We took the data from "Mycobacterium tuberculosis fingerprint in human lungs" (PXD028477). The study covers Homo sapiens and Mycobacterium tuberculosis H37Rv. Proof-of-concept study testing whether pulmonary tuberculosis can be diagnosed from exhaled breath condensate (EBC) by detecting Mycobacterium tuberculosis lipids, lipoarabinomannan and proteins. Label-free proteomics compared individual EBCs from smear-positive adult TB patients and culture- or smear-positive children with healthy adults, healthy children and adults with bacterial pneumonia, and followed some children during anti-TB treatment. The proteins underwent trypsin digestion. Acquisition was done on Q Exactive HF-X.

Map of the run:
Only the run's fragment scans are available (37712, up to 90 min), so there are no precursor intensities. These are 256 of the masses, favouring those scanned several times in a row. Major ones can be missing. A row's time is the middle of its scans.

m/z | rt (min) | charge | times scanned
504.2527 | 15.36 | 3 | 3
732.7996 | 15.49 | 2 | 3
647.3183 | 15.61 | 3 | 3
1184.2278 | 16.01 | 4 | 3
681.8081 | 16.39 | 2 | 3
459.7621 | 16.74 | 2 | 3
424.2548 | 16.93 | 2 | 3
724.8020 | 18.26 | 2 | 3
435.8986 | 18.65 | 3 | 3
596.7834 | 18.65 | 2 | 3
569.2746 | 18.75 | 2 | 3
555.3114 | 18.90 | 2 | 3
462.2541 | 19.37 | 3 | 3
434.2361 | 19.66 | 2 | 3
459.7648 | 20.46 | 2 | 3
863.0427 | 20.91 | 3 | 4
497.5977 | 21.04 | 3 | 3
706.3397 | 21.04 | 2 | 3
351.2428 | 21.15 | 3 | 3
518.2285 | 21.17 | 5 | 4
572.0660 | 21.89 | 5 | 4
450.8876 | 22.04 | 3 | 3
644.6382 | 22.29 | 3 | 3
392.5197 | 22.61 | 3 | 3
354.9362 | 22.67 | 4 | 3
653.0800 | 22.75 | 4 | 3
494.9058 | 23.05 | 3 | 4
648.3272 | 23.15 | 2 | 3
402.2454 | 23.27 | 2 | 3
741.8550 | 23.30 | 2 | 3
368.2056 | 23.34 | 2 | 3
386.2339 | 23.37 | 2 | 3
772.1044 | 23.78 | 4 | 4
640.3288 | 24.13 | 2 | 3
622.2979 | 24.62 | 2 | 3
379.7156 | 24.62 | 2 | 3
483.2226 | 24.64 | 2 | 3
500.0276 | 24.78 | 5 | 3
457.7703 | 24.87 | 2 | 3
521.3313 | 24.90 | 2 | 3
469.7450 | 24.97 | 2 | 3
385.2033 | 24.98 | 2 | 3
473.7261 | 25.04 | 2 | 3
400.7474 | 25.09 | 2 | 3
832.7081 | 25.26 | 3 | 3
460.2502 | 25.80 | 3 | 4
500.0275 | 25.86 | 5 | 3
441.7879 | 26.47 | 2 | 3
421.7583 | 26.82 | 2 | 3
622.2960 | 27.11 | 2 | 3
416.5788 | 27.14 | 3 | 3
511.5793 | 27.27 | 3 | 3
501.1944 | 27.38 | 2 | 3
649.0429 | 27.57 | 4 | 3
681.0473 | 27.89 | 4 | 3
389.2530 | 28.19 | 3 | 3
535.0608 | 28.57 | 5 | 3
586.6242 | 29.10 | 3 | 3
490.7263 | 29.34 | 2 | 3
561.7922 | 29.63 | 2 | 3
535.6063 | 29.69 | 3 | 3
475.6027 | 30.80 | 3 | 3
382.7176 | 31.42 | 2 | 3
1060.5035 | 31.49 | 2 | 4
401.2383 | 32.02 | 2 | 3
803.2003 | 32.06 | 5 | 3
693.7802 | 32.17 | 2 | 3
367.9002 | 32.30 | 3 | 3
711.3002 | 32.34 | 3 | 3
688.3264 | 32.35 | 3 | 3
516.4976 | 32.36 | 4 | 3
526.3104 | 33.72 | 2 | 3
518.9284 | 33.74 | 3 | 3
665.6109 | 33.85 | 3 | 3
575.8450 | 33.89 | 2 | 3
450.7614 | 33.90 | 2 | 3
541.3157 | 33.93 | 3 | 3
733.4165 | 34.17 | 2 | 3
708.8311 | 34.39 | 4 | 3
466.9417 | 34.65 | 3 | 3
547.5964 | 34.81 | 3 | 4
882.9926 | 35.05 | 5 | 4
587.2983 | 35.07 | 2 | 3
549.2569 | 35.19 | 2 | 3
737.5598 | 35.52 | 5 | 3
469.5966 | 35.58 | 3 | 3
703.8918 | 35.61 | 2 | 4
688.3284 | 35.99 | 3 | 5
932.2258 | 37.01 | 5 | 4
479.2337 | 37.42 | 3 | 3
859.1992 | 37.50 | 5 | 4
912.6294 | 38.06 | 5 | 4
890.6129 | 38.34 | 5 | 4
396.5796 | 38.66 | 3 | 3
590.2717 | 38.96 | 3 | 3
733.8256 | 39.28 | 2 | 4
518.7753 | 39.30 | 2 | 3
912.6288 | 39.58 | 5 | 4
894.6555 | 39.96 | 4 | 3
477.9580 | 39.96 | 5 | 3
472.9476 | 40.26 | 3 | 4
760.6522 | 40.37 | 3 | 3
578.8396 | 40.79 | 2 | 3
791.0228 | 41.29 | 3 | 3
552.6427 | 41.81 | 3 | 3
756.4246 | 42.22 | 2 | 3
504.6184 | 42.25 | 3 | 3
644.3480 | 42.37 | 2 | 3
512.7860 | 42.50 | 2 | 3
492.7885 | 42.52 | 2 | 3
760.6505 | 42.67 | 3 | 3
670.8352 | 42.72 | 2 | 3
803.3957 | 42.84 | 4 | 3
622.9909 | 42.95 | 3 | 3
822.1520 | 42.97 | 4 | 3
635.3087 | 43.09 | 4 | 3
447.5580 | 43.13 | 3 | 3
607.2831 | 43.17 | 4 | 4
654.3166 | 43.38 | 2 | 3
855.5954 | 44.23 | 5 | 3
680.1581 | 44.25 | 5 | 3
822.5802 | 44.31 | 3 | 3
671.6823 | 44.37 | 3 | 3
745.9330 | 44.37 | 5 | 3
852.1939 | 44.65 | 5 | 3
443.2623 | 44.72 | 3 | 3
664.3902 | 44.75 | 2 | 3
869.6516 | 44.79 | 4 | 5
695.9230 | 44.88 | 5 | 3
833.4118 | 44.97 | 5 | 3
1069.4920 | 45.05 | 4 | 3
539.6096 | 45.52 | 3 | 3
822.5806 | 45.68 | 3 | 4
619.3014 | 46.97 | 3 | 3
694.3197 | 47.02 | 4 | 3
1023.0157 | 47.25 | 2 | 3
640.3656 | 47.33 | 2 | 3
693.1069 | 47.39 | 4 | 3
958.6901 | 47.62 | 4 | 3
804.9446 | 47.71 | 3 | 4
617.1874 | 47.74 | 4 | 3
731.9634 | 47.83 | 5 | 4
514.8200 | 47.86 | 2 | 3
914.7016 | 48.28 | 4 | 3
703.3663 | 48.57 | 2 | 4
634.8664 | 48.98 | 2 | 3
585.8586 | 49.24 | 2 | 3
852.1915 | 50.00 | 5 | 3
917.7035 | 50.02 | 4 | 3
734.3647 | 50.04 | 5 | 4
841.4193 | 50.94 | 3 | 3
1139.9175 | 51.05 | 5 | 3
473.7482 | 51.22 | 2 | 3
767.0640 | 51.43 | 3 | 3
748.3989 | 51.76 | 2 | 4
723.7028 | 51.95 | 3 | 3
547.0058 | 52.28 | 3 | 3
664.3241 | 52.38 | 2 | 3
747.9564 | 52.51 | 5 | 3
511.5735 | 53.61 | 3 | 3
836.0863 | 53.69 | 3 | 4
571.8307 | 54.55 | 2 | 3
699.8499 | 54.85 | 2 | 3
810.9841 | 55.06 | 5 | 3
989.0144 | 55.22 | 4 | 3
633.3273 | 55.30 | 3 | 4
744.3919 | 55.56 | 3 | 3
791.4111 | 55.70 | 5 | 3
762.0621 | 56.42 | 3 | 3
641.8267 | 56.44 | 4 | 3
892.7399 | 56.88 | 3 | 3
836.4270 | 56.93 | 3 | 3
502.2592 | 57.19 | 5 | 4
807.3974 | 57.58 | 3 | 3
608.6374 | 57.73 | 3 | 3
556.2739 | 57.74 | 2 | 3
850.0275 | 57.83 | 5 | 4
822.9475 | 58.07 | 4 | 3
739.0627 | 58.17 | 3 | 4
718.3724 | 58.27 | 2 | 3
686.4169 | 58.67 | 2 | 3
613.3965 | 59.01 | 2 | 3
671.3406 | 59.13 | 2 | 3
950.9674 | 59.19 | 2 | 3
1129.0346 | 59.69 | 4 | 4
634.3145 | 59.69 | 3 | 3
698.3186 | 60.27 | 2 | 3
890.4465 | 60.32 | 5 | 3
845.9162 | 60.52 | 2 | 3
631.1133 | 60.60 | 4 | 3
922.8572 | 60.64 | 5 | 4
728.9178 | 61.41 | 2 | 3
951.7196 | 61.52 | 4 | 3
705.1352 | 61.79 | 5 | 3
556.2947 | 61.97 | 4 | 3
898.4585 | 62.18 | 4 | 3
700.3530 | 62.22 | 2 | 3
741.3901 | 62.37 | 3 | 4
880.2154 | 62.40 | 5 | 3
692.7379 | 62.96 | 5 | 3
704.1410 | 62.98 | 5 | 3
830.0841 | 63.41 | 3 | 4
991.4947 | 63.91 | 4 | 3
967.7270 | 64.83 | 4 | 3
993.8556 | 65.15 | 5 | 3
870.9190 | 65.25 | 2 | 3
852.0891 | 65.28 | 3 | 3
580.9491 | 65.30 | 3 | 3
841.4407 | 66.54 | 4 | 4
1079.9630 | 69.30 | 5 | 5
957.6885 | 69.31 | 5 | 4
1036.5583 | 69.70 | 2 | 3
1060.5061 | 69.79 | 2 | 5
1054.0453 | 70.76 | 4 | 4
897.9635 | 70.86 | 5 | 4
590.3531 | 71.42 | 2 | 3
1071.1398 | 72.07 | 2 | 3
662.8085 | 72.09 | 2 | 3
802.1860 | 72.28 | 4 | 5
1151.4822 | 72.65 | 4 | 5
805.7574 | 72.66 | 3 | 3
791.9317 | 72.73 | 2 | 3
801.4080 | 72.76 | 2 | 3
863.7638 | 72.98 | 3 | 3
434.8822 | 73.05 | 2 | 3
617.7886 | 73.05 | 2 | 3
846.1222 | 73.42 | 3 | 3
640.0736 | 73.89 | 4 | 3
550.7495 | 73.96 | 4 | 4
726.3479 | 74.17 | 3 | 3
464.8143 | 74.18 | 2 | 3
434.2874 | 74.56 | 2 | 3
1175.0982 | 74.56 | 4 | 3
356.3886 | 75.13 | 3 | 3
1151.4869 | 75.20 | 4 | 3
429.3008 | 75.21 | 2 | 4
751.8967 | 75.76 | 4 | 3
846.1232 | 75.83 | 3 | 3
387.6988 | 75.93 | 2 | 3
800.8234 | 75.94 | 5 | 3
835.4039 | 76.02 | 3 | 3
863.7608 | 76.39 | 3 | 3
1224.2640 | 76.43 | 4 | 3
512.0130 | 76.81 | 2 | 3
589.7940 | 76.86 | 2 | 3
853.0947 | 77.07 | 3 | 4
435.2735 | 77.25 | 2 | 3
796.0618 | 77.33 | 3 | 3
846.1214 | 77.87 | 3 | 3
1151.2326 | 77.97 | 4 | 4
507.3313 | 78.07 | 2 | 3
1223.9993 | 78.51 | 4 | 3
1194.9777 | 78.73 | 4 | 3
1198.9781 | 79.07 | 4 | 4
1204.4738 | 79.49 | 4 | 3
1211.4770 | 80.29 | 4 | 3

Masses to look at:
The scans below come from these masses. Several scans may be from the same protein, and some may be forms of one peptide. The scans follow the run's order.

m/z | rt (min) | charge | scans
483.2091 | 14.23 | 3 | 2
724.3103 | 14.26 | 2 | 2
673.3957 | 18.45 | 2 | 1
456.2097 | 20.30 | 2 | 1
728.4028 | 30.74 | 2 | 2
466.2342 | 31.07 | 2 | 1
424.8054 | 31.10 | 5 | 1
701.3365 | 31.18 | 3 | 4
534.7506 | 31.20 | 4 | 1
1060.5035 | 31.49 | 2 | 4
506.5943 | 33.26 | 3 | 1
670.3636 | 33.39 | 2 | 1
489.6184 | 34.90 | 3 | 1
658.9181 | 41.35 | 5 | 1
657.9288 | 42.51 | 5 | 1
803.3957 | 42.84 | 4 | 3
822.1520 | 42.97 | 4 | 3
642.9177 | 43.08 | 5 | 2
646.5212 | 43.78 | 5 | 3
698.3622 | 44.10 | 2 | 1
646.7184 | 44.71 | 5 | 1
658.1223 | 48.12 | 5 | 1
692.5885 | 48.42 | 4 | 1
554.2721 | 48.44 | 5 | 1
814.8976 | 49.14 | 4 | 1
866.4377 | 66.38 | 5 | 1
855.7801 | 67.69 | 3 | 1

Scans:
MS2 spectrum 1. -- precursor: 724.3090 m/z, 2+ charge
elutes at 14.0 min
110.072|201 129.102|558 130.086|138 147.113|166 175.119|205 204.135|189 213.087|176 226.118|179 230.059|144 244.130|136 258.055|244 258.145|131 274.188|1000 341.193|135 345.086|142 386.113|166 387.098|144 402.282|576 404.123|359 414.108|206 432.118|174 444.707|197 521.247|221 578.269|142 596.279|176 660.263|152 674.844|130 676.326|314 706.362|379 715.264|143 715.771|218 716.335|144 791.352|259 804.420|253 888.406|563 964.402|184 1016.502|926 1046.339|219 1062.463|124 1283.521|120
Fragment ions: 129.102 is y1-H2O, 130.086 is y1-NH3, 147.113 is y1, 230.059 is a2, 258.055 is b2, 345.086 is b3, 402.282 is y3, 404.123 is a4, 414.108 is b4-H2O, 432.118 is b4, 804.420 is y7, 1016.502 is y9, 1046.339 is b10
Top candidate: C[Carbamidomethyl]D[Dehydrated]SSPDSAEDVRK
Est. probability: 85%
Next best: none close

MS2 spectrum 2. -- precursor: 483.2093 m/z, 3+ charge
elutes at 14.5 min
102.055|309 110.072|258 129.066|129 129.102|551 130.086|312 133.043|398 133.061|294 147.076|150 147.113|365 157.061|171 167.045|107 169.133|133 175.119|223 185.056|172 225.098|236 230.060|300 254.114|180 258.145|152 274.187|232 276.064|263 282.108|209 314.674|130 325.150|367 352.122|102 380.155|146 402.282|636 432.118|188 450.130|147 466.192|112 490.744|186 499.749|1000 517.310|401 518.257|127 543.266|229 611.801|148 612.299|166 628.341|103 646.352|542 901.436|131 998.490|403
Fragment ions: 102.055 is immonium E, 129.102 is y1-H2O, 130.086 is y1-NH3, 133.043 is a1, 147.113 is y1, 157.061 is D[Dehydrated]S-CO internal, 167.045 is D[Dehydrated]S-H2O internal, 185.056 is D[Dehydrated]S internal, 276.064 is b2, 282.108 is SPD[Dehydrated] internal, 314.674 is y5-H2O(2+), 402.282 is y3, 432.118 is b4-H2O, 450.130 is b4, 490.744 is y9-H2O(2+), 499.749 is y9(2+), 517.310 is y4, 543.266 is y10(2+), 628.341 is y5-H2O, 646.352 is y5, 901.436 is y8, 998.490 is y9
Top candidate: C[Carbamidomethyl]DSSPD[Dehydrated]SAEDVRK
Est. probability: 45%
Next best: C[Carbamidomethyl]DSSPDS[Dehydrated]AEDVRK 35%; C[Carbamidomethyl]DSSPDSAE[Dehydrated]DVRK 5%
The peaks do not settle the modification site.

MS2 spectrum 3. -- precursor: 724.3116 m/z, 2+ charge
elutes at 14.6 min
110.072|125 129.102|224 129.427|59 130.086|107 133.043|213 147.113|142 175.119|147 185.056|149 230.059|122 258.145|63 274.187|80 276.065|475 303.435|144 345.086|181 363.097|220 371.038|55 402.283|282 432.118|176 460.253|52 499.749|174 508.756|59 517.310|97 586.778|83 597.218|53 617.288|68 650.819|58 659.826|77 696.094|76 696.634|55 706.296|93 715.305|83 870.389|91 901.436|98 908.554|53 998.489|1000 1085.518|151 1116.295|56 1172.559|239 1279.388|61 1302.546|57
Fragment ions: 129.102 is y1-H2O, 130.086 is y1-NH3, 133.043 is a1, 147.113 is y1, 185.056 is D[Dehydrated]S internal, 276.065 is b2, 345.086 is b3-H2O, 363.097 is b3, 402.283 is y3, 432.118 is b4-H2O, 499.749 is y9(2+), 517.310 is y4, 586.778 is y11(2+), 597.218 is PD[Dehydrated]SAED internal, 715.305 is prec-H2O(2+), 901.436 is y8, 998.489 is y9, 1085.518 is y10, 1172.559 is y11
Top candidate: C[Carbamidomethyl]DSSPD[Dehydrated]SAEDVRK
Est. probability: 35%
Next best: C[Carbamidomethyl]DSSPDS[Dehydrated]AEDVRK 25%; C[Carbamidomethyl]DSSPDSAE[Dehydrated]DVRK 25%
The peaks do not settle the modification site.

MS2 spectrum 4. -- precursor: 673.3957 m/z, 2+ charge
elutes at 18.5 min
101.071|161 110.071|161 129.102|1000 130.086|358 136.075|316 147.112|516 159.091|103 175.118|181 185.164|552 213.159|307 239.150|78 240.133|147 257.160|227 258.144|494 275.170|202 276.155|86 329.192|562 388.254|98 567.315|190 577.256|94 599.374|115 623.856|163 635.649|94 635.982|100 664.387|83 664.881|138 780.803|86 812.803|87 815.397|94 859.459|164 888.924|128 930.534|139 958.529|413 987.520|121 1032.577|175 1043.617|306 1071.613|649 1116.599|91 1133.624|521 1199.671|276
Fragment ions: 101.071 is immonium Q, 129.102 is y1-H2O, 130.086 is y1-NH3, 147.112 is y1, 240.133 is b2-H2O, 257.160 is y2-H2O, 258.144 is b2, 275.170 is y2, 388.254 is y3, 664.387 is prec-H2O(2+), 664.881 is prec-NH3(2+), 930.534 is a9, 958.529 is b9, 1043.617 is a10, 1071.613 is b10, 1199.671 is b11
Top candidate: KESSAVLSRIQK
Est. probability: 70%
Next best: none close

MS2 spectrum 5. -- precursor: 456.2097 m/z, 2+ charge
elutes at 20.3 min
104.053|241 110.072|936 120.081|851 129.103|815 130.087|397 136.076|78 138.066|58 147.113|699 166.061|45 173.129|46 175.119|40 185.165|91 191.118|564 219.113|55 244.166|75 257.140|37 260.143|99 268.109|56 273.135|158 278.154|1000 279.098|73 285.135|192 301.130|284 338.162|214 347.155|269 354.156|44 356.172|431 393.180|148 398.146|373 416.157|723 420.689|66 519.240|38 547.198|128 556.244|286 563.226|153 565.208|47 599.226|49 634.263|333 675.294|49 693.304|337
Fragment ions: 104.053 is immonium M, 110.072 is immonium H, 120.081 is immonium F, 129.103 is y1-H2O, 130.087 is y1-NH3, 136.076 is immonium Y, 147.113 is y1, 191.118 is a2, 219.113 is b2, 257.140 is FH-CO internal, 260.143 is y2-H2O, 273.135 is HY-CO internal, 278.154 is y2, 279.098 is YD internal, 285.135 is FH internal, 301.130 is HY internal, 338.162 is b3-H2O, 347.155 is y5(2+), 356.172 is b3, 393.180 is y3, 416.157 is HYD internal, 420.689 is y6(2+), 519.240 is b4, 547.198 is HYDM internal, 556.244 is y4, 563.226 is FHYD internal, 634.263 is b5, 675.294 is y5-H2O, 693.304 is y5
Top candidate: AFHYDMK
Est. probability: 99%
Next best: none close

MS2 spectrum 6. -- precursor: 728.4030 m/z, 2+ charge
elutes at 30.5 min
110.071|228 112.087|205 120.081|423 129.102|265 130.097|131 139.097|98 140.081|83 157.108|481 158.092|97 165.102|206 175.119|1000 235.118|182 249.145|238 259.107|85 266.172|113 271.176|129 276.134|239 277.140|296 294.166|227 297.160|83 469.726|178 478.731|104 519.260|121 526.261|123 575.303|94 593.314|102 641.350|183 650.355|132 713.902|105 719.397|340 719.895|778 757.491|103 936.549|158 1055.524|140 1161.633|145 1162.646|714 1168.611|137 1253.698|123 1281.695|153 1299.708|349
Fragment ions: 110.071 is immonium H, 112.087 is immonium R-NH3, 157.108 is y1-H2O, 158.092 is y1-NH3, 175.119 is y1, 266.172 is a2, 271.176 is y2-NH3, 277.140 is b2-NH3, 294.166 is b2, 469.726 is b8-H2O(2+), 478.731 is b8(2+), 519.260 is b9-H2O(2+), 641.350 is b11(2+), 650.355 is y11(2+), 719.397 is prec-H2O(2+), 719.895 is prec-NH3(2+), 757.491 is y7, 1055.524 is b9, 1162.646 is y10, 1168.611 is b10, 1253.698 is a11, 1281.695 is b11, 1299.708 is y11
Top candidate: RHP[Oxidation]EYAVSVLLR
Est. probability: 40%
Next best: none close

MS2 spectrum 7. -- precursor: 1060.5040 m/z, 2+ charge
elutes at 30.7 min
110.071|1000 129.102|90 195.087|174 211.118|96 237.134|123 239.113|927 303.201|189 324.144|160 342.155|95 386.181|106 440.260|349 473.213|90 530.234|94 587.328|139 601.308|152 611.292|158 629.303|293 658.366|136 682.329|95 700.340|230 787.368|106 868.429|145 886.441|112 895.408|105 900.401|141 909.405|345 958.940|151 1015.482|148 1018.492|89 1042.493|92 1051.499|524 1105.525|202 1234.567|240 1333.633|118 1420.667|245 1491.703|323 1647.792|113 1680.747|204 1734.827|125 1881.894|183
Fragment ions: 110.071 is immonium H, 129.102 is y1-H2O, 211.118 is a2, 237.134 is HV internal, 239.113 is b2, 303.201 is y3, 386.181 is b3, 440.260 is y4, 473.213 is b4, 530.234 is b5, 587.328 is y5, 601.308 is a6, 611.292 is b6-H2O, 629.303 is b6, 658.366 is y6, 682.329 is b7-H2O, 700.340 is b7, 787.368 is b8, 868.429 is b9-H2O, 886.441 is b9, 900.401 is b18-H2O(2+), 909.405 is b18(2+), 958.940 is b19(2+), 1015.482 is b10, 1018.492 is y10, 1051.499 is prec-H2O(2+), 1105.525 is y11, 1234.567 is y12, 1333.633 is y13, 1420.667 is y14, 1491.703 is y15, 1647.792 is y17, 1680.747 is b17, 1734.827 is y18, 1881.894 is y19
Top candidate: HTFSGVASVESSSGEAFHVGK
Est. probability: 99%
Next best: none close

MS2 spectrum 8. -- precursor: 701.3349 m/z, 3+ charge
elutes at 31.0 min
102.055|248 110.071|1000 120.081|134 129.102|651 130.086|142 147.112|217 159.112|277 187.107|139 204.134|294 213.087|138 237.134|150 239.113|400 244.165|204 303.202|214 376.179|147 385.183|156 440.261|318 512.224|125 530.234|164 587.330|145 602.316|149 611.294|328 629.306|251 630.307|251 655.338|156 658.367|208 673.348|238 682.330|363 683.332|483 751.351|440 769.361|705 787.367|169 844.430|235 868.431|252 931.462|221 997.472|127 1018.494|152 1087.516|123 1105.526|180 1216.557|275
Fragment ions: none
Top candidate: no confident match

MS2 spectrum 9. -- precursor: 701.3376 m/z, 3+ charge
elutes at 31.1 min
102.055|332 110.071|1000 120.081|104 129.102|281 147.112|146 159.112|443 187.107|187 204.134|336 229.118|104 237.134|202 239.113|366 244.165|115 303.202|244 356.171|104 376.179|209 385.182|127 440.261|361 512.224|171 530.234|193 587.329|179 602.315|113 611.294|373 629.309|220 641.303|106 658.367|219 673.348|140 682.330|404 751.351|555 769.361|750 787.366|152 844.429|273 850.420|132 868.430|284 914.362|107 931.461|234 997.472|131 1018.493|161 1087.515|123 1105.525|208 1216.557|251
Fragment ions: none
Top candidate: unknown

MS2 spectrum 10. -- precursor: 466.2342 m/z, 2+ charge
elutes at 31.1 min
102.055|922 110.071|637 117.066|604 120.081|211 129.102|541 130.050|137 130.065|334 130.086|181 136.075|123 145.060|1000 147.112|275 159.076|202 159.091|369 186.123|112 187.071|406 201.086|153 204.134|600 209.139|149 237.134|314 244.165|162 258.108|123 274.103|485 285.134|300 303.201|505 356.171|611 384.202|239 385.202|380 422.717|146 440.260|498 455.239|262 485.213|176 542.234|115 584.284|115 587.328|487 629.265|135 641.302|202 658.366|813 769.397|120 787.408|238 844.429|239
Against scan 7, the neutral mass is about 1188.54 Da lighter. Shared peaks include that scan's y3, y4, y5 and y6.
Fragment ions: 102.055 is immonium E, 110.071 is immonium H, 117.066 is a2, 120.081 is immonium F, 129.102 is y1-H2O, 130.086 is y1-NH3, 145.060 is b2, 147.112 is y1, 159.076 is GE-CO internal, 186.123 is y2-H2O, 187.071 is GE internal, 201.086 is EA internal, 204.134 is y2, 209.139 is HV-CO internal, 237.134 is HV internal, 258.108 is GEA internal, 274.103 is b3, 285.134 is FH internal, 303.201 is y3, 356.171 is AFH internal, 384.202 is FHV internal, 385.202 is y7-H2O(2+), 422.717 is y8(2+), 440.260 is y4, 455.239 is AFHV internal, 485.213 is EAFH internal, 587.328 is y5, 629.265 is b6, 658.366 is y6, 769.397 is y7-H2O, 787.408 is y7, 844.429 is y8
Top candidate: SGEAFHVGK
Est. probability: 99%
Next best: none close

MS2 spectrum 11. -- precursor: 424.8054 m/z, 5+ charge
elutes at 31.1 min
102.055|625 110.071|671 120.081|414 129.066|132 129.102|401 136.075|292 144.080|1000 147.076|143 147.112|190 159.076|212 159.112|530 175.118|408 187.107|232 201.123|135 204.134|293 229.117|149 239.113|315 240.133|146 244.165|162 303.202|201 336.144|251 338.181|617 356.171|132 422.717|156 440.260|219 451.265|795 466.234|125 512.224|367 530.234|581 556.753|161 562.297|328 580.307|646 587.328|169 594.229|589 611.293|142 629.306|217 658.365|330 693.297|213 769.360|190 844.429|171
The same neutral mass as scan 7, in a different charge state and at about the same time. Recurring here: that scan's b2, b5, b6, y3, y4, y5 and y6.
Fragment ions: 102.055 is immonium E, 110.071 is immonium H, 120.081 is immonium F, 129.102 is y1-H2O, 147.112 is y1, 187.107 is y2-NH3, 204.134 is y2, 239.113 is b2, 303.202 is y3, 356.171 is AFH internal, 422.717 is y8(2+), 440.260 is y4, 466.234 is y9(2+), 512.224 is b5-H2O, 530.234 is b5, 587.328 is y5, 611.293 is b6-H2O, 629.306 is b6, 658.365 is y6, 769.360 is b8-H2O, 844.429 is y8
Top candidate: HTFSGVASVESSSGEAFHVGK
Est. probability: 99%
Next best: none close

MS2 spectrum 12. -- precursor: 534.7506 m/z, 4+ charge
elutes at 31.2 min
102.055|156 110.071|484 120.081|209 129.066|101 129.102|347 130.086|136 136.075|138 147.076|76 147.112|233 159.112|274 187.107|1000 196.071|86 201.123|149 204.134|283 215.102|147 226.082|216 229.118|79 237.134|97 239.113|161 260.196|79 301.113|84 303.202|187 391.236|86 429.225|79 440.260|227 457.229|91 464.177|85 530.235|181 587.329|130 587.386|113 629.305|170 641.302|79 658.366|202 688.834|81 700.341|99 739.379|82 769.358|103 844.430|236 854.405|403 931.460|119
Fragment ions: none
Top candidate: unidentified

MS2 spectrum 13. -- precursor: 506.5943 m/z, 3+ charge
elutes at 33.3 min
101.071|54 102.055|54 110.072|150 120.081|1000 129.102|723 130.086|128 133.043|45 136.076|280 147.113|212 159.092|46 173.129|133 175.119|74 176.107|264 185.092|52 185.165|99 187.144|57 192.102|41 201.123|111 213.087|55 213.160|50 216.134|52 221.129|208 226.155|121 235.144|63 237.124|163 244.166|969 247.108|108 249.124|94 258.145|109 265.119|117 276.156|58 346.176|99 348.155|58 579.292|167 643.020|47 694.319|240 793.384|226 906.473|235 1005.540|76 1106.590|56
Fragment ions: 120.081 is immonium F, 129.102 is y1-H2O, 130.086 is y1-NH3, 133.043 is immonium C(cam), 136.076 is immonium Y, 147.113 is y1, 173.129 is TV-CO internal, 185.165 is VL-CO internal, 201.123 is TV internal, 213.160 is VL internal, 216.134 is SK internal, 221.129 is a2, 237.124 is TY-CO internal, 247.108 is TY-H2O internal, 249.124 is b2, 265.119 is TY internal, 579.292 is y5, 694.319 is y6, 793.384 is y7, 906.473 is y8, 1005.540 is y9, 1106.590 is y10
Top candidate: FTYTVLVDGC[Carbamidomethyl]SKK
Est. probability: 99%
Next best: none close

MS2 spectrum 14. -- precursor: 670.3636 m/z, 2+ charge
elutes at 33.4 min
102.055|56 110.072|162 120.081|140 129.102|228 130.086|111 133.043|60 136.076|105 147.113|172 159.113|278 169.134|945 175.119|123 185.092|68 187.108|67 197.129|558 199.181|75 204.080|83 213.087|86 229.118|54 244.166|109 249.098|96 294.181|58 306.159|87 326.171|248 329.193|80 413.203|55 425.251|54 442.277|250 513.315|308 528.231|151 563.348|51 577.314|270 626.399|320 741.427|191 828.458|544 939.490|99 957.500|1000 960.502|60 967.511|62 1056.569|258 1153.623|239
Fragment ions: 102.055 is immonium E, 159.113 is a2, 169.134 is VP-CO internal, 175.119 is y1, 187.108 is b2, 197.129 is VP internal, 229.118 is VE internal, 326.171 is PVE internal, 413.203 is PVES internal, 425.251 is y4-NH3, 442.277 is y4, 513.315 is y5, 528.231 is PVESD internal, 577.314 is y11(2+), 626.399 is y6, 741.427 is y7, 828.458 is y8, 939.490 is y9-H2O, 957.500 is y9, 1056.569 is y10, 1153.623 is y11
Top candidate: SVPVESDIAPVAR
Est. probability: 99%
Next best: none close

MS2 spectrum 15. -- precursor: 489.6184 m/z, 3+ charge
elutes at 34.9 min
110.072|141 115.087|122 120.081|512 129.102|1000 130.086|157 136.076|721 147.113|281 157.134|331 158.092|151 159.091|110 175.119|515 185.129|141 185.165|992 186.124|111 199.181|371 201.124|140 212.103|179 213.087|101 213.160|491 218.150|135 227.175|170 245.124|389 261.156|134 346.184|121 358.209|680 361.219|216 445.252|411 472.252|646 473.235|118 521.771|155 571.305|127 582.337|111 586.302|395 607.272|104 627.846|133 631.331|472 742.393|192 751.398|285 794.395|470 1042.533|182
Fragment ions: 129.102 is y1-H2O, 130.086 is y1-NH3, 147.113 is y1, 185.165 is a2, 213.160 is b2, 261.156 is y2, 358.209 is y3, 521.771 is y10(2+), 571.305 is y11(2+), 586.302 is y5, 627.846 is y12(2+), 742.393 is y7, 1042.533 is y10
Top candidate: VLLVDGKGVPMPNK
Est. probability: 99%
Next best: none close

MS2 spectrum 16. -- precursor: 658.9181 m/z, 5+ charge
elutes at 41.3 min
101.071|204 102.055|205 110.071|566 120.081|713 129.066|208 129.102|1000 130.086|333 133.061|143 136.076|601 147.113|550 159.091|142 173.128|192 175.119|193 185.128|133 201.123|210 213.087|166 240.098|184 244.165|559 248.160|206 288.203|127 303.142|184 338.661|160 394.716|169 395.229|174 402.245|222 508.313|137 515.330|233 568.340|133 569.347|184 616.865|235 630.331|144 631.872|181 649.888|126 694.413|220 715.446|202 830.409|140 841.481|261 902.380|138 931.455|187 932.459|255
Fragment ions: 101.071 is a1, 102.055 is immonium E, 110.071 is immonium H, 120.081 is immonium F, 129.102 is y1-H2O, 130.086 is y1-NH3, 147.113 is y1, 240.098 is b2-NH3, 248.160 is y2, 303.142 is b5-H2O(2+), 338.661 is b6-H2O(2+), 395.229 is y3, 508.313 is y4, 694.413 is y6, 841.481 is y7
Top candidate: QQTQHAVEGDC[Cysteinyl]DIHVLKQDGQFSVLFTK
Est. probability: 30%
Next best: none close

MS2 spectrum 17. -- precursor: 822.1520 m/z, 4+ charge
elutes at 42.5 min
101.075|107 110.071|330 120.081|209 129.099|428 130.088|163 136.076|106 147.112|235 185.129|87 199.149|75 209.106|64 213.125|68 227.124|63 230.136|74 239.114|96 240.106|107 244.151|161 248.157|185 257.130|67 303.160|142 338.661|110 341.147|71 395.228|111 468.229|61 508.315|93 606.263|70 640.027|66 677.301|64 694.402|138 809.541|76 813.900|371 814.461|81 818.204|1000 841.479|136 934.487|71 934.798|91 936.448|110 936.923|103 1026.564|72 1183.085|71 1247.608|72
Fragment ions: 110.071 is immonium H, 120.081 is immonium F, 130.088 is y1-NH3, 147.112 is y1, 239.114 is b2-H2O, 248.157 is y2, 338.661 is b6-H2O(2+), 341.147 is b3-NH3, 395.228 is y3, 468.229 is b4-H2O, 508.315 is y4, 606.263 is b5-NH3, 677.301 is b6-NH3, 694.402 is y6, 841.479 is y7, 1026.564 is y9
Top candidate: QQTQHAVEGDC[Carbamidomethyl]DIHVLK[Carbamidomethyl]QDGQFSVLFTK
Est. probability: 20%
Next best: QQTQHAVEGDC[Carbamidomethyl]DIH[Carbamidomethyl]VLKQDGQFSVLFTK 10%
The peaks do not settle the modification site.

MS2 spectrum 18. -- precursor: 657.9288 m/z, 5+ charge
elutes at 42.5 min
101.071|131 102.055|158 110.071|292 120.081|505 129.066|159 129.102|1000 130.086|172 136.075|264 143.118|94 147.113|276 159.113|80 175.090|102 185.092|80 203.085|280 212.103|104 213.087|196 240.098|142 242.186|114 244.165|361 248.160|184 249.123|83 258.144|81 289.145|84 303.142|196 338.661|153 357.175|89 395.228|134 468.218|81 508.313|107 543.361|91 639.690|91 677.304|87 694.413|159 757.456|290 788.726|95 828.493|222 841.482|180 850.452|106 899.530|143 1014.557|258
Fragment ions: 101.071 is a1, 102.055 is immonium E, 110.071 is immonium H, 120.081 is immonium F, 129.102 is y1-H2O, 130.086 is y1-NH3, 147.113 is y1, 240.098 is b2-NH3, 248.160 is y2, 249.123 is FT internal, 303.142 is b5-H2O(2+), 338.661 is b6-H2O(2+), 357.175 is AVEG internal, 395.228 is y3, 468.218 is b4-H2O, 508.313 is y4, 639.690 is y16(3+), 677.304 is b6-NH3, 694.413 is y6, 788.726 is y20(3+), 841.482 is y7
Top candidate: QQTQHAVEGDC[Carbamidomethyl]DIHVLK[Carbamidomethyl]QDGQFSVLFTK
Est. probability: 15%
Next best: QQTQHAVEGDC[Carbamidomethyl]DIH[Carbamidomethyl]VLKQDGQFSVLFTK 10%
The peaks do not settle the modification site.

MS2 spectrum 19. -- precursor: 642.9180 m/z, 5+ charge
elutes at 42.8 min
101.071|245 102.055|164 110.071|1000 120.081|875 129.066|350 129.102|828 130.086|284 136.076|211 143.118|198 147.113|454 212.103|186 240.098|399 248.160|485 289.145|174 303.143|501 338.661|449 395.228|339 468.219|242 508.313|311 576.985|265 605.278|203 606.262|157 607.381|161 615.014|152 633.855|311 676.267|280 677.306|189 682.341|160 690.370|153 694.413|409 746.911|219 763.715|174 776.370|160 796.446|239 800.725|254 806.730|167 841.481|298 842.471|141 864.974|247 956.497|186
Fragment ions: 101.071 is a1, 102.055 is immonium E, 110.071 is immonium H, 120.081 is immonium F, 129.102 is y1-H2O, 130.086 is y1-NH3, 147.113 is y1, 240.098 is b2-NH3, 248.160 is y2, 303.143 is b5-H2O(2+), 338.661 is b6-H2O(2+), 395.228 is y3, 468.219 is b4-H2O, 508.313 is y4, 576.985 is y15(3+), 605.278 is b5-H2O, 606.262 is b5-NH3, 607.381 is y5, 676.267 is b12-H2O(2+), 677.306 is b6-NH3, 690.370 is y12(2+), 694.413 is y6, 746.911 is y13(2+), 763.715 is y20(3+), 776.370 is b7-NH3, 796.446 is y14(2+), 806.730 is y21(3+), 841.481 is y7, 864.974 is y15(2+)
Top candidate: QQTQHAVEGDC[Carbamidomethyl]DIHVLKQD[Dehydrated]GQFSVLFTK
Est. probability: 35%
Next best: none close

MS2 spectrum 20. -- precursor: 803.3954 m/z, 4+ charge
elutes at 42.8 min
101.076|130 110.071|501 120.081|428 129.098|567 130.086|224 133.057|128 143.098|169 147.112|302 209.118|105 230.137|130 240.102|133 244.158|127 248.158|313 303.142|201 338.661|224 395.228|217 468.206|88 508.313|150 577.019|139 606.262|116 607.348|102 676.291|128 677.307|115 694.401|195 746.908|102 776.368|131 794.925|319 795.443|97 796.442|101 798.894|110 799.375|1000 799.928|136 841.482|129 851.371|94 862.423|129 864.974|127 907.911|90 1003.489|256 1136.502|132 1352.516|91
Fragment ions: 110.071 is immonium H, 120.081 is immonium F, 130.086 is y1-NH3, 147.112 is y1, 240.102 is b2-NH3, 248.158 is y2, 303.142 is b5-H2O(2+), 338.661 is b6-H2O(2+), 395.228 is y3, 508.313 is y4, 606.262 is b5-NH3, 677.307 is b6-NH3, 694.401 is y6, 746.908 is y13(2+), 776.368 is b7-NH3, 796.442 is y14(2+), 798.894 is prec-H2O(4+), 841.482 is y7, 851.371 is b15-NH3(2+), 864.974 is y15(2+), 907.911 is b16-NH3(2+), 1352.516 is b12-NH3
Top candidate: QQTQHAVEGDC[Carbamidomethyl]DIHVLKQD[Dehydrated]GQFSVLFTK
Est. probability: 35%
Next best: none close

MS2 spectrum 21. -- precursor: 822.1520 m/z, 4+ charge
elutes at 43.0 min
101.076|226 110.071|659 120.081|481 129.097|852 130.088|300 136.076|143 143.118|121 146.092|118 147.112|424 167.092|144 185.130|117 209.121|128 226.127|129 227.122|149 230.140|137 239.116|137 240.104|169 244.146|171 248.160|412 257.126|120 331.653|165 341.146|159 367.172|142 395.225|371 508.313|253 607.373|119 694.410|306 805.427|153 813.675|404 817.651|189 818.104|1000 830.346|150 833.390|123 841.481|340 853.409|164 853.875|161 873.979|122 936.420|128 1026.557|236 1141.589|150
Fragment ions: 110.071 is immonium H, 120.081 is immonium F, 130.088 is y1-NH3, 147.112 is y1, 239.116 is b2-H2O, 248.160 is y2, 257.126 is b2, 331.653 is b5-H2O(2+), 341.146 is b3-NH3, 367.172 is b6-H2O(2+), 395.225 is y3, 508.313 is y4, 607.373 is y5, 694.410 is y6, 817.651 is prec-H2O(4+), 830.346 is b14-NH3(2+), 833.390 is b7-NH3, 841.481 is y7, 873.979 is y15(2+), 936.420 is b16-NH3(2+), 1026.557 is y9, 1141.589 is y10
Top candidate: QQTQH[Carbamidomethyl]AVEGDC[Carbamidomethyl]DIHVLKQDGQFSVLFTK
Est. probability: 30%
Next best: none close

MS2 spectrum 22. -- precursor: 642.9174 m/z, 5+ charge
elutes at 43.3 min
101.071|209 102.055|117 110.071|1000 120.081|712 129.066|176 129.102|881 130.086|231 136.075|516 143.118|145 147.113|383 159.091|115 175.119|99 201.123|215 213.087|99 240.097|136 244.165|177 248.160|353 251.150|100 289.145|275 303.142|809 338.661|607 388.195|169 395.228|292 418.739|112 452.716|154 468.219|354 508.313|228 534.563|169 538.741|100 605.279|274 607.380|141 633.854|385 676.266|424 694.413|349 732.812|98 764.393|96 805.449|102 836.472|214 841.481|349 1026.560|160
Fragment ions: 101.071 is a1, 102.055 is immonium E, 110.071 is immonium H, 120.081 is immonium F, 129.102 is y1-H2O, 130.086 is y1-NH3, 147.113 is y1, 240.097 is b2-NH3, 248.160 is y2, 251.150 is IH internal, 303.142 is b5(2+), 338.661 is b6(2+), 388.195 is b7(2+), 395.228 is y3, 452.716 is b8(2+), 468.219 is b4, 508.313 is y4, 534.563 is b14(3+), 538.741 is b10(2+), 605.279 is b5, 607.380 is y5, 676.266 is b12(2+), 694.413 is y6, 732.812 is b13(2+), 805.449 is y14(2+), 841.481 is y7, 1026.560 is y9
Top candidate: QQT[Dehydrated]QHAVEGDC[Carbamidomethyl]DIHVLKQDGQFSVLFTK
Est. probability: 80%
Next best: none close

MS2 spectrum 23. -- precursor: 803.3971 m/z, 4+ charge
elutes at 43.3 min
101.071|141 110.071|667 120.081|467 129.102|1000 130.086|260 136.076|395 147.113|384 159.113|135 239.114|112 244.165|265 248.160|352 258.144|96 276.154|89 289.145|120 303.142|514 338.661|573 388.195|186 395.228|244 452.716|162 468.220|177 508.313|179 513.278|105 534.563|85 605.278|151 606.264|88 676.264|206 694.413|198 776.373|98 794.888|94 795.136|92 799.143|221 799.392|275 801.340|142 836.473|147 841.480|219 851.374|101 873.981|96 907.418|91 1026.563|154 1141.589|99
Fragment ions: 101.071 is a1, 110.071 is immonium H, 120.081 is immonium F, 129.102 is y1-H2O, 130.086 is y1-NH3, 147.113 is y1, 239.114 is b2-H2O, 248.160 is y2, 303.142 is b5(2+), 338.661 is b6(2+), 388.195 is b7(2+), 395.228 is y3, 452.716 is b8(2+), 468.220 is b4, 508.313 is y4, 534.563 is b14(3+), 605.278 is b5, 676.264 is b12(2+), 694.413 is y6, 799.143 is prec-NH3(4+), 799.392 is prec-NH3(4+) M+1, 801.340 is b14(2+), 841.480 is y7, 873.981 is y15(2+), 907.418 is b16(2+), 1026.563 is y9, 1141.589 is y10
Top candidate: QQT[Dehydrated]QHAVEGDC[Carbamidomethyl]DIHVLKQDGQFSVLFTK
Est. probability: 55%
Next best: QQTQHAVE[Dehydrated]GDC[Carbamidomethyl]DIHVLKQDGQFSVLFTK 15%; QQTQHAVEGD[Dehydrated]C[Carbamidomethyl]DIHVLKQDGQFSVLFTK 5%; QQTQHAVEGDC[Carbamidomethyl]D[Dehydrated]IHVLKQDGQFSVLFTK 5%
The peaks do not settle the modification site.

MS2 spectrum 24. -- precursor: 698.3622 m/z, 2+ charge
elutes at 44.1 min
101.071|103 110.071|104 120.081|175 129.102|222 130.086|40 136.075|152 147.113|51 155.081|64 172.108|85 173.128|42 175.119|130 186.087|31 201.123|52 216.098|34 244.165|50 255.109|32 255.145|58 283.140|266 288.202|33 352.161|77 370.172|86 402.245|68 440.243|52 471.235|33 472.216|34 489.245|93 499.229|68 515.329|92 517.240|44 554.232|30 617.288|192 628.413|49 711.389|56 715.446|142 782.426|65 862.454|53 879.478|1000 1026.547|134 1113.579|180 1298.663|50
Fragment ions: 101.071 is immonium Q, 110.071 is immonium H, 120.081 is immonium F, 155.081 is b2, 175.119 is y1, 186.087 is GQ internal, 216.098 is QS internal, 255.145 is a3, 283.140 is b3, 288.202 is y2, 352.161 is b4-H2O, 370.172 is b4, 440.243 is y8(2+), 489.245 is a5, 499.229 is b5-H2O, 517.240 is b5, 711.389 is y6, 782.426 is y7, 862.454 is y8-NH3, 879.478 is y8, 1026.547 is y9, 1113.579 is y10, 1298.663 is y12
Top candidate: PGQSFPASQAHLR
Est. probability: 99%
Next best: none close

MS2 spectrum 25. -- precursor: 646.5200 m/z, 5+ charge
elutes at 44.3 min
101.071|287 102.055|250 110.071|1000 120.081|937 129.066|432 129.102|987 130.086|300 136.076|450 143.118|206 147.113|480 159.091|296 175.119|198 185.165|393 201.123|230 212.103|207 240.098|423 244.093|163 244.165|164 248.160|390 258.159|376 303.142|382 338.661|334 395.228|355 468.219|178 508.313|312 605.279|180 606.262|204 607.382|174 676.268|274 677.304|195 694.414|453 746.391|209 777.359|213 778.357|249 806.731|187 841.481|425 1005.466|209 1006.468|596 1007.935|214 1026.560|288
Fragment ions: 101.071 is a1, 102.055 is immonium E, 110.071 is immonium H, 120.081 is immonium F, 129.102 is y1-H2O, 130.086 is y1-NH3, 147.113 is y1, 240.098 is b2-NH3, 244.093 is QD internal, 248.160 is y2, 303.142 is b5-H2O(2+), 338.661 is b6-H2O(2+), 395.228 is y3, 468.219 is b4-H2O, 508.313 is y4, 605.279 is b5-H2O, 606.262 is b5-NH3, 607.382 is y5, 676.268 is b12-H2O(2+), 677.304 is b6-NH3, 694.414 is y6, 841.481 is y7, 1026.560 is y9
Top candidate: QQTQHAVEGDC[Carbamidomethyl]DIHVLKQDGQFSVLFTK
Est. probability: 90%
Next best: none close

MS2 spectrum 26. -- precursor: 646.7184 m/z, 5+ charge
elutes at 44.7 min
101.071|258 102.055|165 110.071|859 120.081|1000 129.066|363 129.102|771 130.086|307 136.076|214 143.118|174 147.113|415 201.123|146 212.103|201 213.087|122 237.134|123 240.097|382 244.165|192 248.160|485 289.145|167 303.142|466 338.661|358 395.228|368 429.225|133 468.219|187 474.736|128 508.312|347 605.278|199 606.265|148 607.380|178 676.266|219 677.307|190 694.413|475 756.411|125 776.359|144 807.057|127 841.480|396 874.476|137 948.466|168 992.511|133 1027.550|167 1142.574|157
Relative to scan 25, the neutral mass is about 0.99 Da heavier. Recurring here: scan 25's y1, y2, y3, y4, y5, y6 and y7. Shifted by that mass: that scan's y9 to 1027.550.
Fragment ions: 101.071 is a1, 102.055 is immonium E, 110.071 is immonium H, 120.081 is immonium F, 129.102 is y1-H2O, 130.086 is y1-NH3, 147.113 is y1, 237.134 is HV internal, 240.097 is b2-NH3, 248.160 is y2, 303.142 is b5-H2O(2+), 338.661 is b6-H2O(2+), 395.228 is y3, 468.219 is b4-H2O, 508.312 is y4, 605.278 is b5-H2O, 606.265 is b5-NH3, 607.380 is y5, 676.266 is b12-H2O(2+), 677.307 is b6-NH3, 694.413 is y6, 756.411 is y13(2+), 776.359 is b7-NH3, 841.480 is y7, 874.476 is y15(2+), 1027.550 is y9, 1142.574 is y10
Top candidate: QQTQHAVEGDC[Carbamidomethyl]DIHVLKQDGQ[Deamidated]FSVLFTK
Est. probability: 85%
Next best: none close

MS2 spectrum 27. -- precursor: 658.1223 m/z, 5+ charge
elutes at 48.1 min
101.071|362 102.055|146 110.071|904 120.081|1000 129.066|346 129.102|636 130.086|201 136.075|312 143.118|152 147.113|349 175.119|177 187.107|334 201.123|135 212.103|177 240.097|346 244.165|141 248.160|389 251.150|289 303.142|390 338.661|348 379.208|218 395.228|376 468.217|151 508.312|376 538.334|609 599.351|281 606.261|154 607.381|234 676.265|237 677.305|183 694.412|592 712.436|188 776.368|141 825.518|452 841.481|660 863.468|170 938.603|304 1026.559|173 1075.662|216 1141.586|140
Fragment ions: 101.071 is a1, 102.055 is immonium E, 110.071 is immonium H, 120.081 is immonium F, 129.102 is y1-H2O, 130.086 is y1-NH3, 147.113 is y1, 187.107 is SV internal, 240.097 is b2-NH3, 248.160 is y2, 251.150 is IH internal, 303.142 is b5-H2O(2+), 338.661 is b6-H2O(2+), 395.228 is y3, 468.217 is b4-H2O, 508.312 is y4, 606.261 is b5-NH3, 607.381 is y5, 676.265 is b12-H2O(2+), 677.305 is b6-NH3, 694.412 is y6, 776.368 is b7-NH3, 841.481 is y7, 1026.559 is y9, 1141.586 is y10
Top candidate: QQTQHAVEGDC[Carbamidomethyl]DIHVLK[Carboxymethyl]QDGQFSVLFTK
Est. probability: 35%
Next best: none close

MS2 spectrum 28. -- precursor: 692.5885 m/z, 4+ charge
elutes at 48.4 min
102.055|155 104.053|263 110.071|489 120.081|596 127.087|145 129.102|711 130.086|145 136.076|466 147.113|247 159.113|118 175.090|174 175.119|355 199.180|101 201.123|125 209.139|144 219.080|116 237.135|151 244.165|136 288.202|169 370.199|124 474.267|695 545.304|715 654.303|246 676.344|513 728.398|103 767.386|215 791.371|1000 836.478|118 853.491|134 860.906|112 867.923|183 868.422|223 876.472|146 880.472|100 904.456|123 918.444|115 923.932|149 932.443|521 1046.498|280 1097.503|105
Fragment ions: 102.055 is immonium E, 104.053 is immonium M, 110.071 is immonium H, 120.081 is immonium F, 175.090 is a2, 175.119 is y1, 474.267 is y4, 545.304 is y5, 654.303 is b6, 676.344 is y6, 767.386 is b7, 791.371 is y7, 867.923 is b16(2+), 868.422 is b16(2+) M+1, 880.472 is b8, 904.456 is y8, 923.932 is b17-NH3(2+), 932.443 is b17(2+), 1046.498 is b19(2+)
Top candidate: AMKDHAILGNIGHFDNEIDMAGLER
Est. probability: 90%
Next best: none close

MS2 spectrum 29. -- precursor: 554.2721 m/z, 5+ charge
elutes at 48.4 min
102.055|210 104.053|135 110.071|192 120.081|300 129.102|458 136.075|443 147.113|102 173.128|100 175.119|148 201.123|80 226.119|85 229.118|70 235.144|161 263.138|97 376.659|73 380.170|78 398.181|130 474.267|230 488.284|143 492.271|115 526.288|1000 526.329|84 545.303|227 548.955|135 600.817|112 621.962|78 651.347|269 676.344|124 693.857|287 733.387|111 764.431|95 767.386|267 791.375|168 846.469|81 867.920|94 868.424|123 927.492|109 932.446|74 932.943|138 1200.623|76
The same neutral mass as scan 28, in a different charge state and at about the same time. Recurring here: scan 28's b7, b16(2+), b17(2+), y1, y4, y5, y6 and y7.
Fragment ions: 102.055 is immonium E, 104.053 is immonium M, 110.071 is immonium H, 120.081 is immonium F, 175.119 is y1, 474.267 is y4, 545.303 is y5, 621.962 is b17(3+), 676.344 is y6, 767.386 is b7, 791.375 is y7, 867.920 is b16(2+), 868.424 is b16(2+) M+1, 932.446 is b17(2+), 932.943 is b17(2+) M+1
Top candidate: AMKDHAILGNIGHFDNEIDMAGLER
Est. probability: 90%
Next best: none close

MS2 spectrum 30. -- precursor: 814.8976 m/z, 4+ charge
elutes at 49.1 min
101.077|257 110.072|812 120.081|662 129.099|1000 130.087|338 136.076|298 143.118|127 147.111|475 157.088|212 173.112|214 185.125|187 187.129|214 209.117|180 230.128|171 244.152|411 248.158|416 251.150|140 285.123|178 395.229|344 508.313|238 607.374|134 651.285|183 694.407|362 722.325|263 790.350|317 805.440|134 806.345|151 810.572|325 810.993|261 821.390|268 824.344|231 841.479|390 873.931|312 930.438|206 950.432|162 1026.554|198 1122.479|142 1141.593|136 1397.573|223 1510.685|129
Relative to scan 25, the neutral mass is about 28.00 Da heavier. Shared peaks include that scan's y1, y2, y3, y4, y5, y6, y7 and y9.
Fragment ions: 110.072 is immonium H, 120.081 is immonium F, 130.087 is y1-NH3, 147.111 is y1, 248.158 is y2, 251.150 is IH internal, 285.123 is b2, 395.229 is y3, 508.313 is y4, 607.374 is y5, 651.285 is b5, 694.407 is y6, 722.325 is b6, 805.440 is y14(2+), 821.390 is b7, 824.344 is b14(2+), 841.479 is y7, 930.438 is b16(2+), 950.432 is b8, 1026.554 is y9, 1122.479 is b10, 1141.593 is y10
Top candidate: [Formyl]-QQTQHAVEGDC[Carbamidomethyl]DIHVLKQDGQFSVLFTK
Est. probability: 90%
Next best: none close

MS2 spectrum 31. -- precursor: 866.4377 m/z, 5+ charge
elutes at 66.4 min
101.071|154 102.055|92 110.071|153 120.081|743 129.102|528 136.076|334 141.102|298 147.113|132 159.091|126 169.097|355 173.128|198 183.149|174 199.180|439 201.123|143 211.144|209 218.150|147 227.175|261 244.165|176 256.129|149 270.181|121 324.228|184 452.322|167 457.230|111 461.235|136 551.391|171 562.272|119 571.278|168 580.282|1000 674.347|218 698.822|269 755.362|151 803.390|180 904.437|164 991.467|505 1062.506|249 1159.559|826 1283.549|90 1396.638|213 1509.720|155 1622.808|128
Fragment ions: 101.071 is immonium Q, 102.055 is immonium E, 110.071 is immonium H, 120.081 is immonium F, 129.102 is y1-H2O, 141.102 is PA-CO internal, 147.113 is y1, 159.091 is immonium W, 169.097 is PA internal, 183.149 is PL-CO internal, 199.180 is a2, 201.123 is y2-NH3, 211.144 is PL internal, 218.150 is y2, 227.175 is b2, 256.129 is PAS internal, 324.228 is PLL internal, 452.322 is KPLL internal, 457.230 is b4, 461.235 is y4, 571.278 is y11-H2O(2+), 580.282 is y11(2+), 674.347 is y6, 698.822 is b12(2+), 755.362 is b13(2+), 803.390 is y7, 904.437 is y8, 991.467 is y9, 1062.506 is y10, 1159.559 is y11, 1396.638 is b12, 1509.720 is b13, 1622.808 is b14
Top candidate: ILDDLSPHDQFDLISFSSEATTWKPLLVPASTENVNEAK
Est. probability: 90%
Next best: none close

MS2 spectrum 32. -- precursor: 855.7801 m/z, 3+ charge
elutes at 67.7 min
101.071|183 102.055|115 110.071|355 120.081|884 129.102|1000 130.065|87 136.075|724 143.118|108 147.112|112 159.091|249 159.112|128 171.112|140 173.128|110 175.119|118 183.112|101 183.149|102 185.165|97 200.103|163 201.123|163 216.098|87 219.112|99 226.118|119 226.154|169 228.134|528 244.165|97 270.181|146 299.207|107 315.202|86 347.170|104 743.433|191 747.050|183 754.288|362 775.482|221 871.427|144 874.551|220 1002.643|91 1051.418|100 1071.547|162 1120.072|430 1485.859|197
Fragment ions: 101.071 is a2, 102.055 is immonium E, 120.081 is immonium F, 159.091 is immonium W, 175.119 is y1, 228.134 is b3, 743.433 is y12(2+), 775.482 is y6, 874.551 is y7, 1002.643 is y8, 1071.547 is y18(2+), 1120.072 is y19(2+), 1485.859 is y12
Top candidate: AGVVPPAEEDDPAEWKVFLNLLR
Est. probability: 90%
Next best: none close

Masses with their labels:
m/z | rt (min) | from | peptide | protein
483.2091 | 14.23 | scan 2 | C[Carbamidomethyl]DSSPD[Dehydrated]SAEDVRK (site uncertain) | -
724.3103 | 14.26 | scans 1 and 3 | C[Carbamidomethyl]D[Dehydrated]SSPDSAEDVRK | -
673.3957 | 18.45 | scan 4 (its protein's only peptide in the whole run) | KESSAVLSRIQK (uncertain) | DENND2B, if the peptide is right (rests on one peptide)
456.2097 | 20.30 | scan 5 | AFHYDMK | -
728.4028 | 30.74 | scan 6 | RHP[Oxidation]EYAVSVLLR (only a guess) | -
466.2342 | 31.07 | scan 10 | SGEAFHVGK | -
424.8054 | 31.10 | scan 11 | HTFSGVASVESSSGEAFHVGK | -
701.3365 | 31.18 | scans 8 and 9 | unknown | -
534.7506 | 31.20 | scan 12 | unknown | -
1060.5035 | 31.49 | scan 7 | HTFSGVASVESSSGEAFHVGK | -
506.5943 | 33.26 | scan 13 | FTYTVLVDGC[Carbamidomethyl]SKK | -
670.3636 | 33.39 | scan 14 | SVPVESDIAPVAR | -
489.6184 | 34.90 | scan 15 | VLLVDGKGVPMPNK | -
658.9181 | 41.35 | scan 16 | QQTQHAVEGDC[Cysteinyl]DIHVLKQDGQFSVLFTK (only a guess) | -
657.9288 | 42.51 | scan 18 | QQTQHAVEGDC[Carbamidomethyl]DIHVLK[Carbamidomethyl]QDGQFSVLFTK (only a guess) | -
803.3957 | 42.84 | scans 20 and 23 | QQT[Dehydrated]QHAVEGDC[Carbamidomethyl]DIHVLKQDGQFSVLFTK (uncertain) | -
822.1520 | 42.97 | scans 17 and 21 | QQTQH[Carbamidomethyl]AVEGDC[Carbamidomethyl]DIHVLKQDGQFSVLFTK (only a guess) | -
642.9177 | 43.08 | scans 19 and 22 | QQT[Dehydrated]QHAVEGDC[Carbamidomethyl]DIHVLKQDGQFSVLFTK (uncertain) | -
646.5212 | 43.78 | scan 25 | QQTQHAVEGDC[Carbamidomethyl]DIHVLKQDGQFSVLFTK | -
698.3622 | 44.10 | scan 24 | PGQSFPASQAHLR | -
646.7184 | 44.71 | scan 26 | QQTQHAVEGDC[Carbamidomethyl]DIHVLKQDGQ[Deamidated]FSVLFTK | -
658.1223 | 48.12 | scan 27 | QQTQHAVEGDC[Carbamidomethyl]DIHVLK[Carboxymethyl]QDGQFSVLFTK (only a guess) | -
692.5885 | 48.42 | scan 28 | AMKDHAILGNIGHFDNEIDMAGLER | ahcY
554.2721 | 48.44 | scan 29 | AMKDHAILGNIGHFDNEIDMAGLER | ahcY
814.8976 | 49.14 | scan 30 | [Formyl]-QQTQHAVEGDC[Carbamidomethyl]DIHVLKQDGQFSVLFTK | -
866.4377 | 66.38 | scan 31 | ILDDLSPHDQFDLISFSSEATTWKPLLVPASTENVNEAK | -
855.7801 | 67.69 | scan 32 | AGVVPPAEEDDPAEWKVFLNLLR | ahcY

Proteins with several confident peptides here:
- Scans 28, 29 and 32: 2 peptides of Adenosylhomocysteinase (ahcY, P9WGV3, Mycobacterium tuberculosis). These scans cover residues 173-195 and 351-375 of its 495 residues.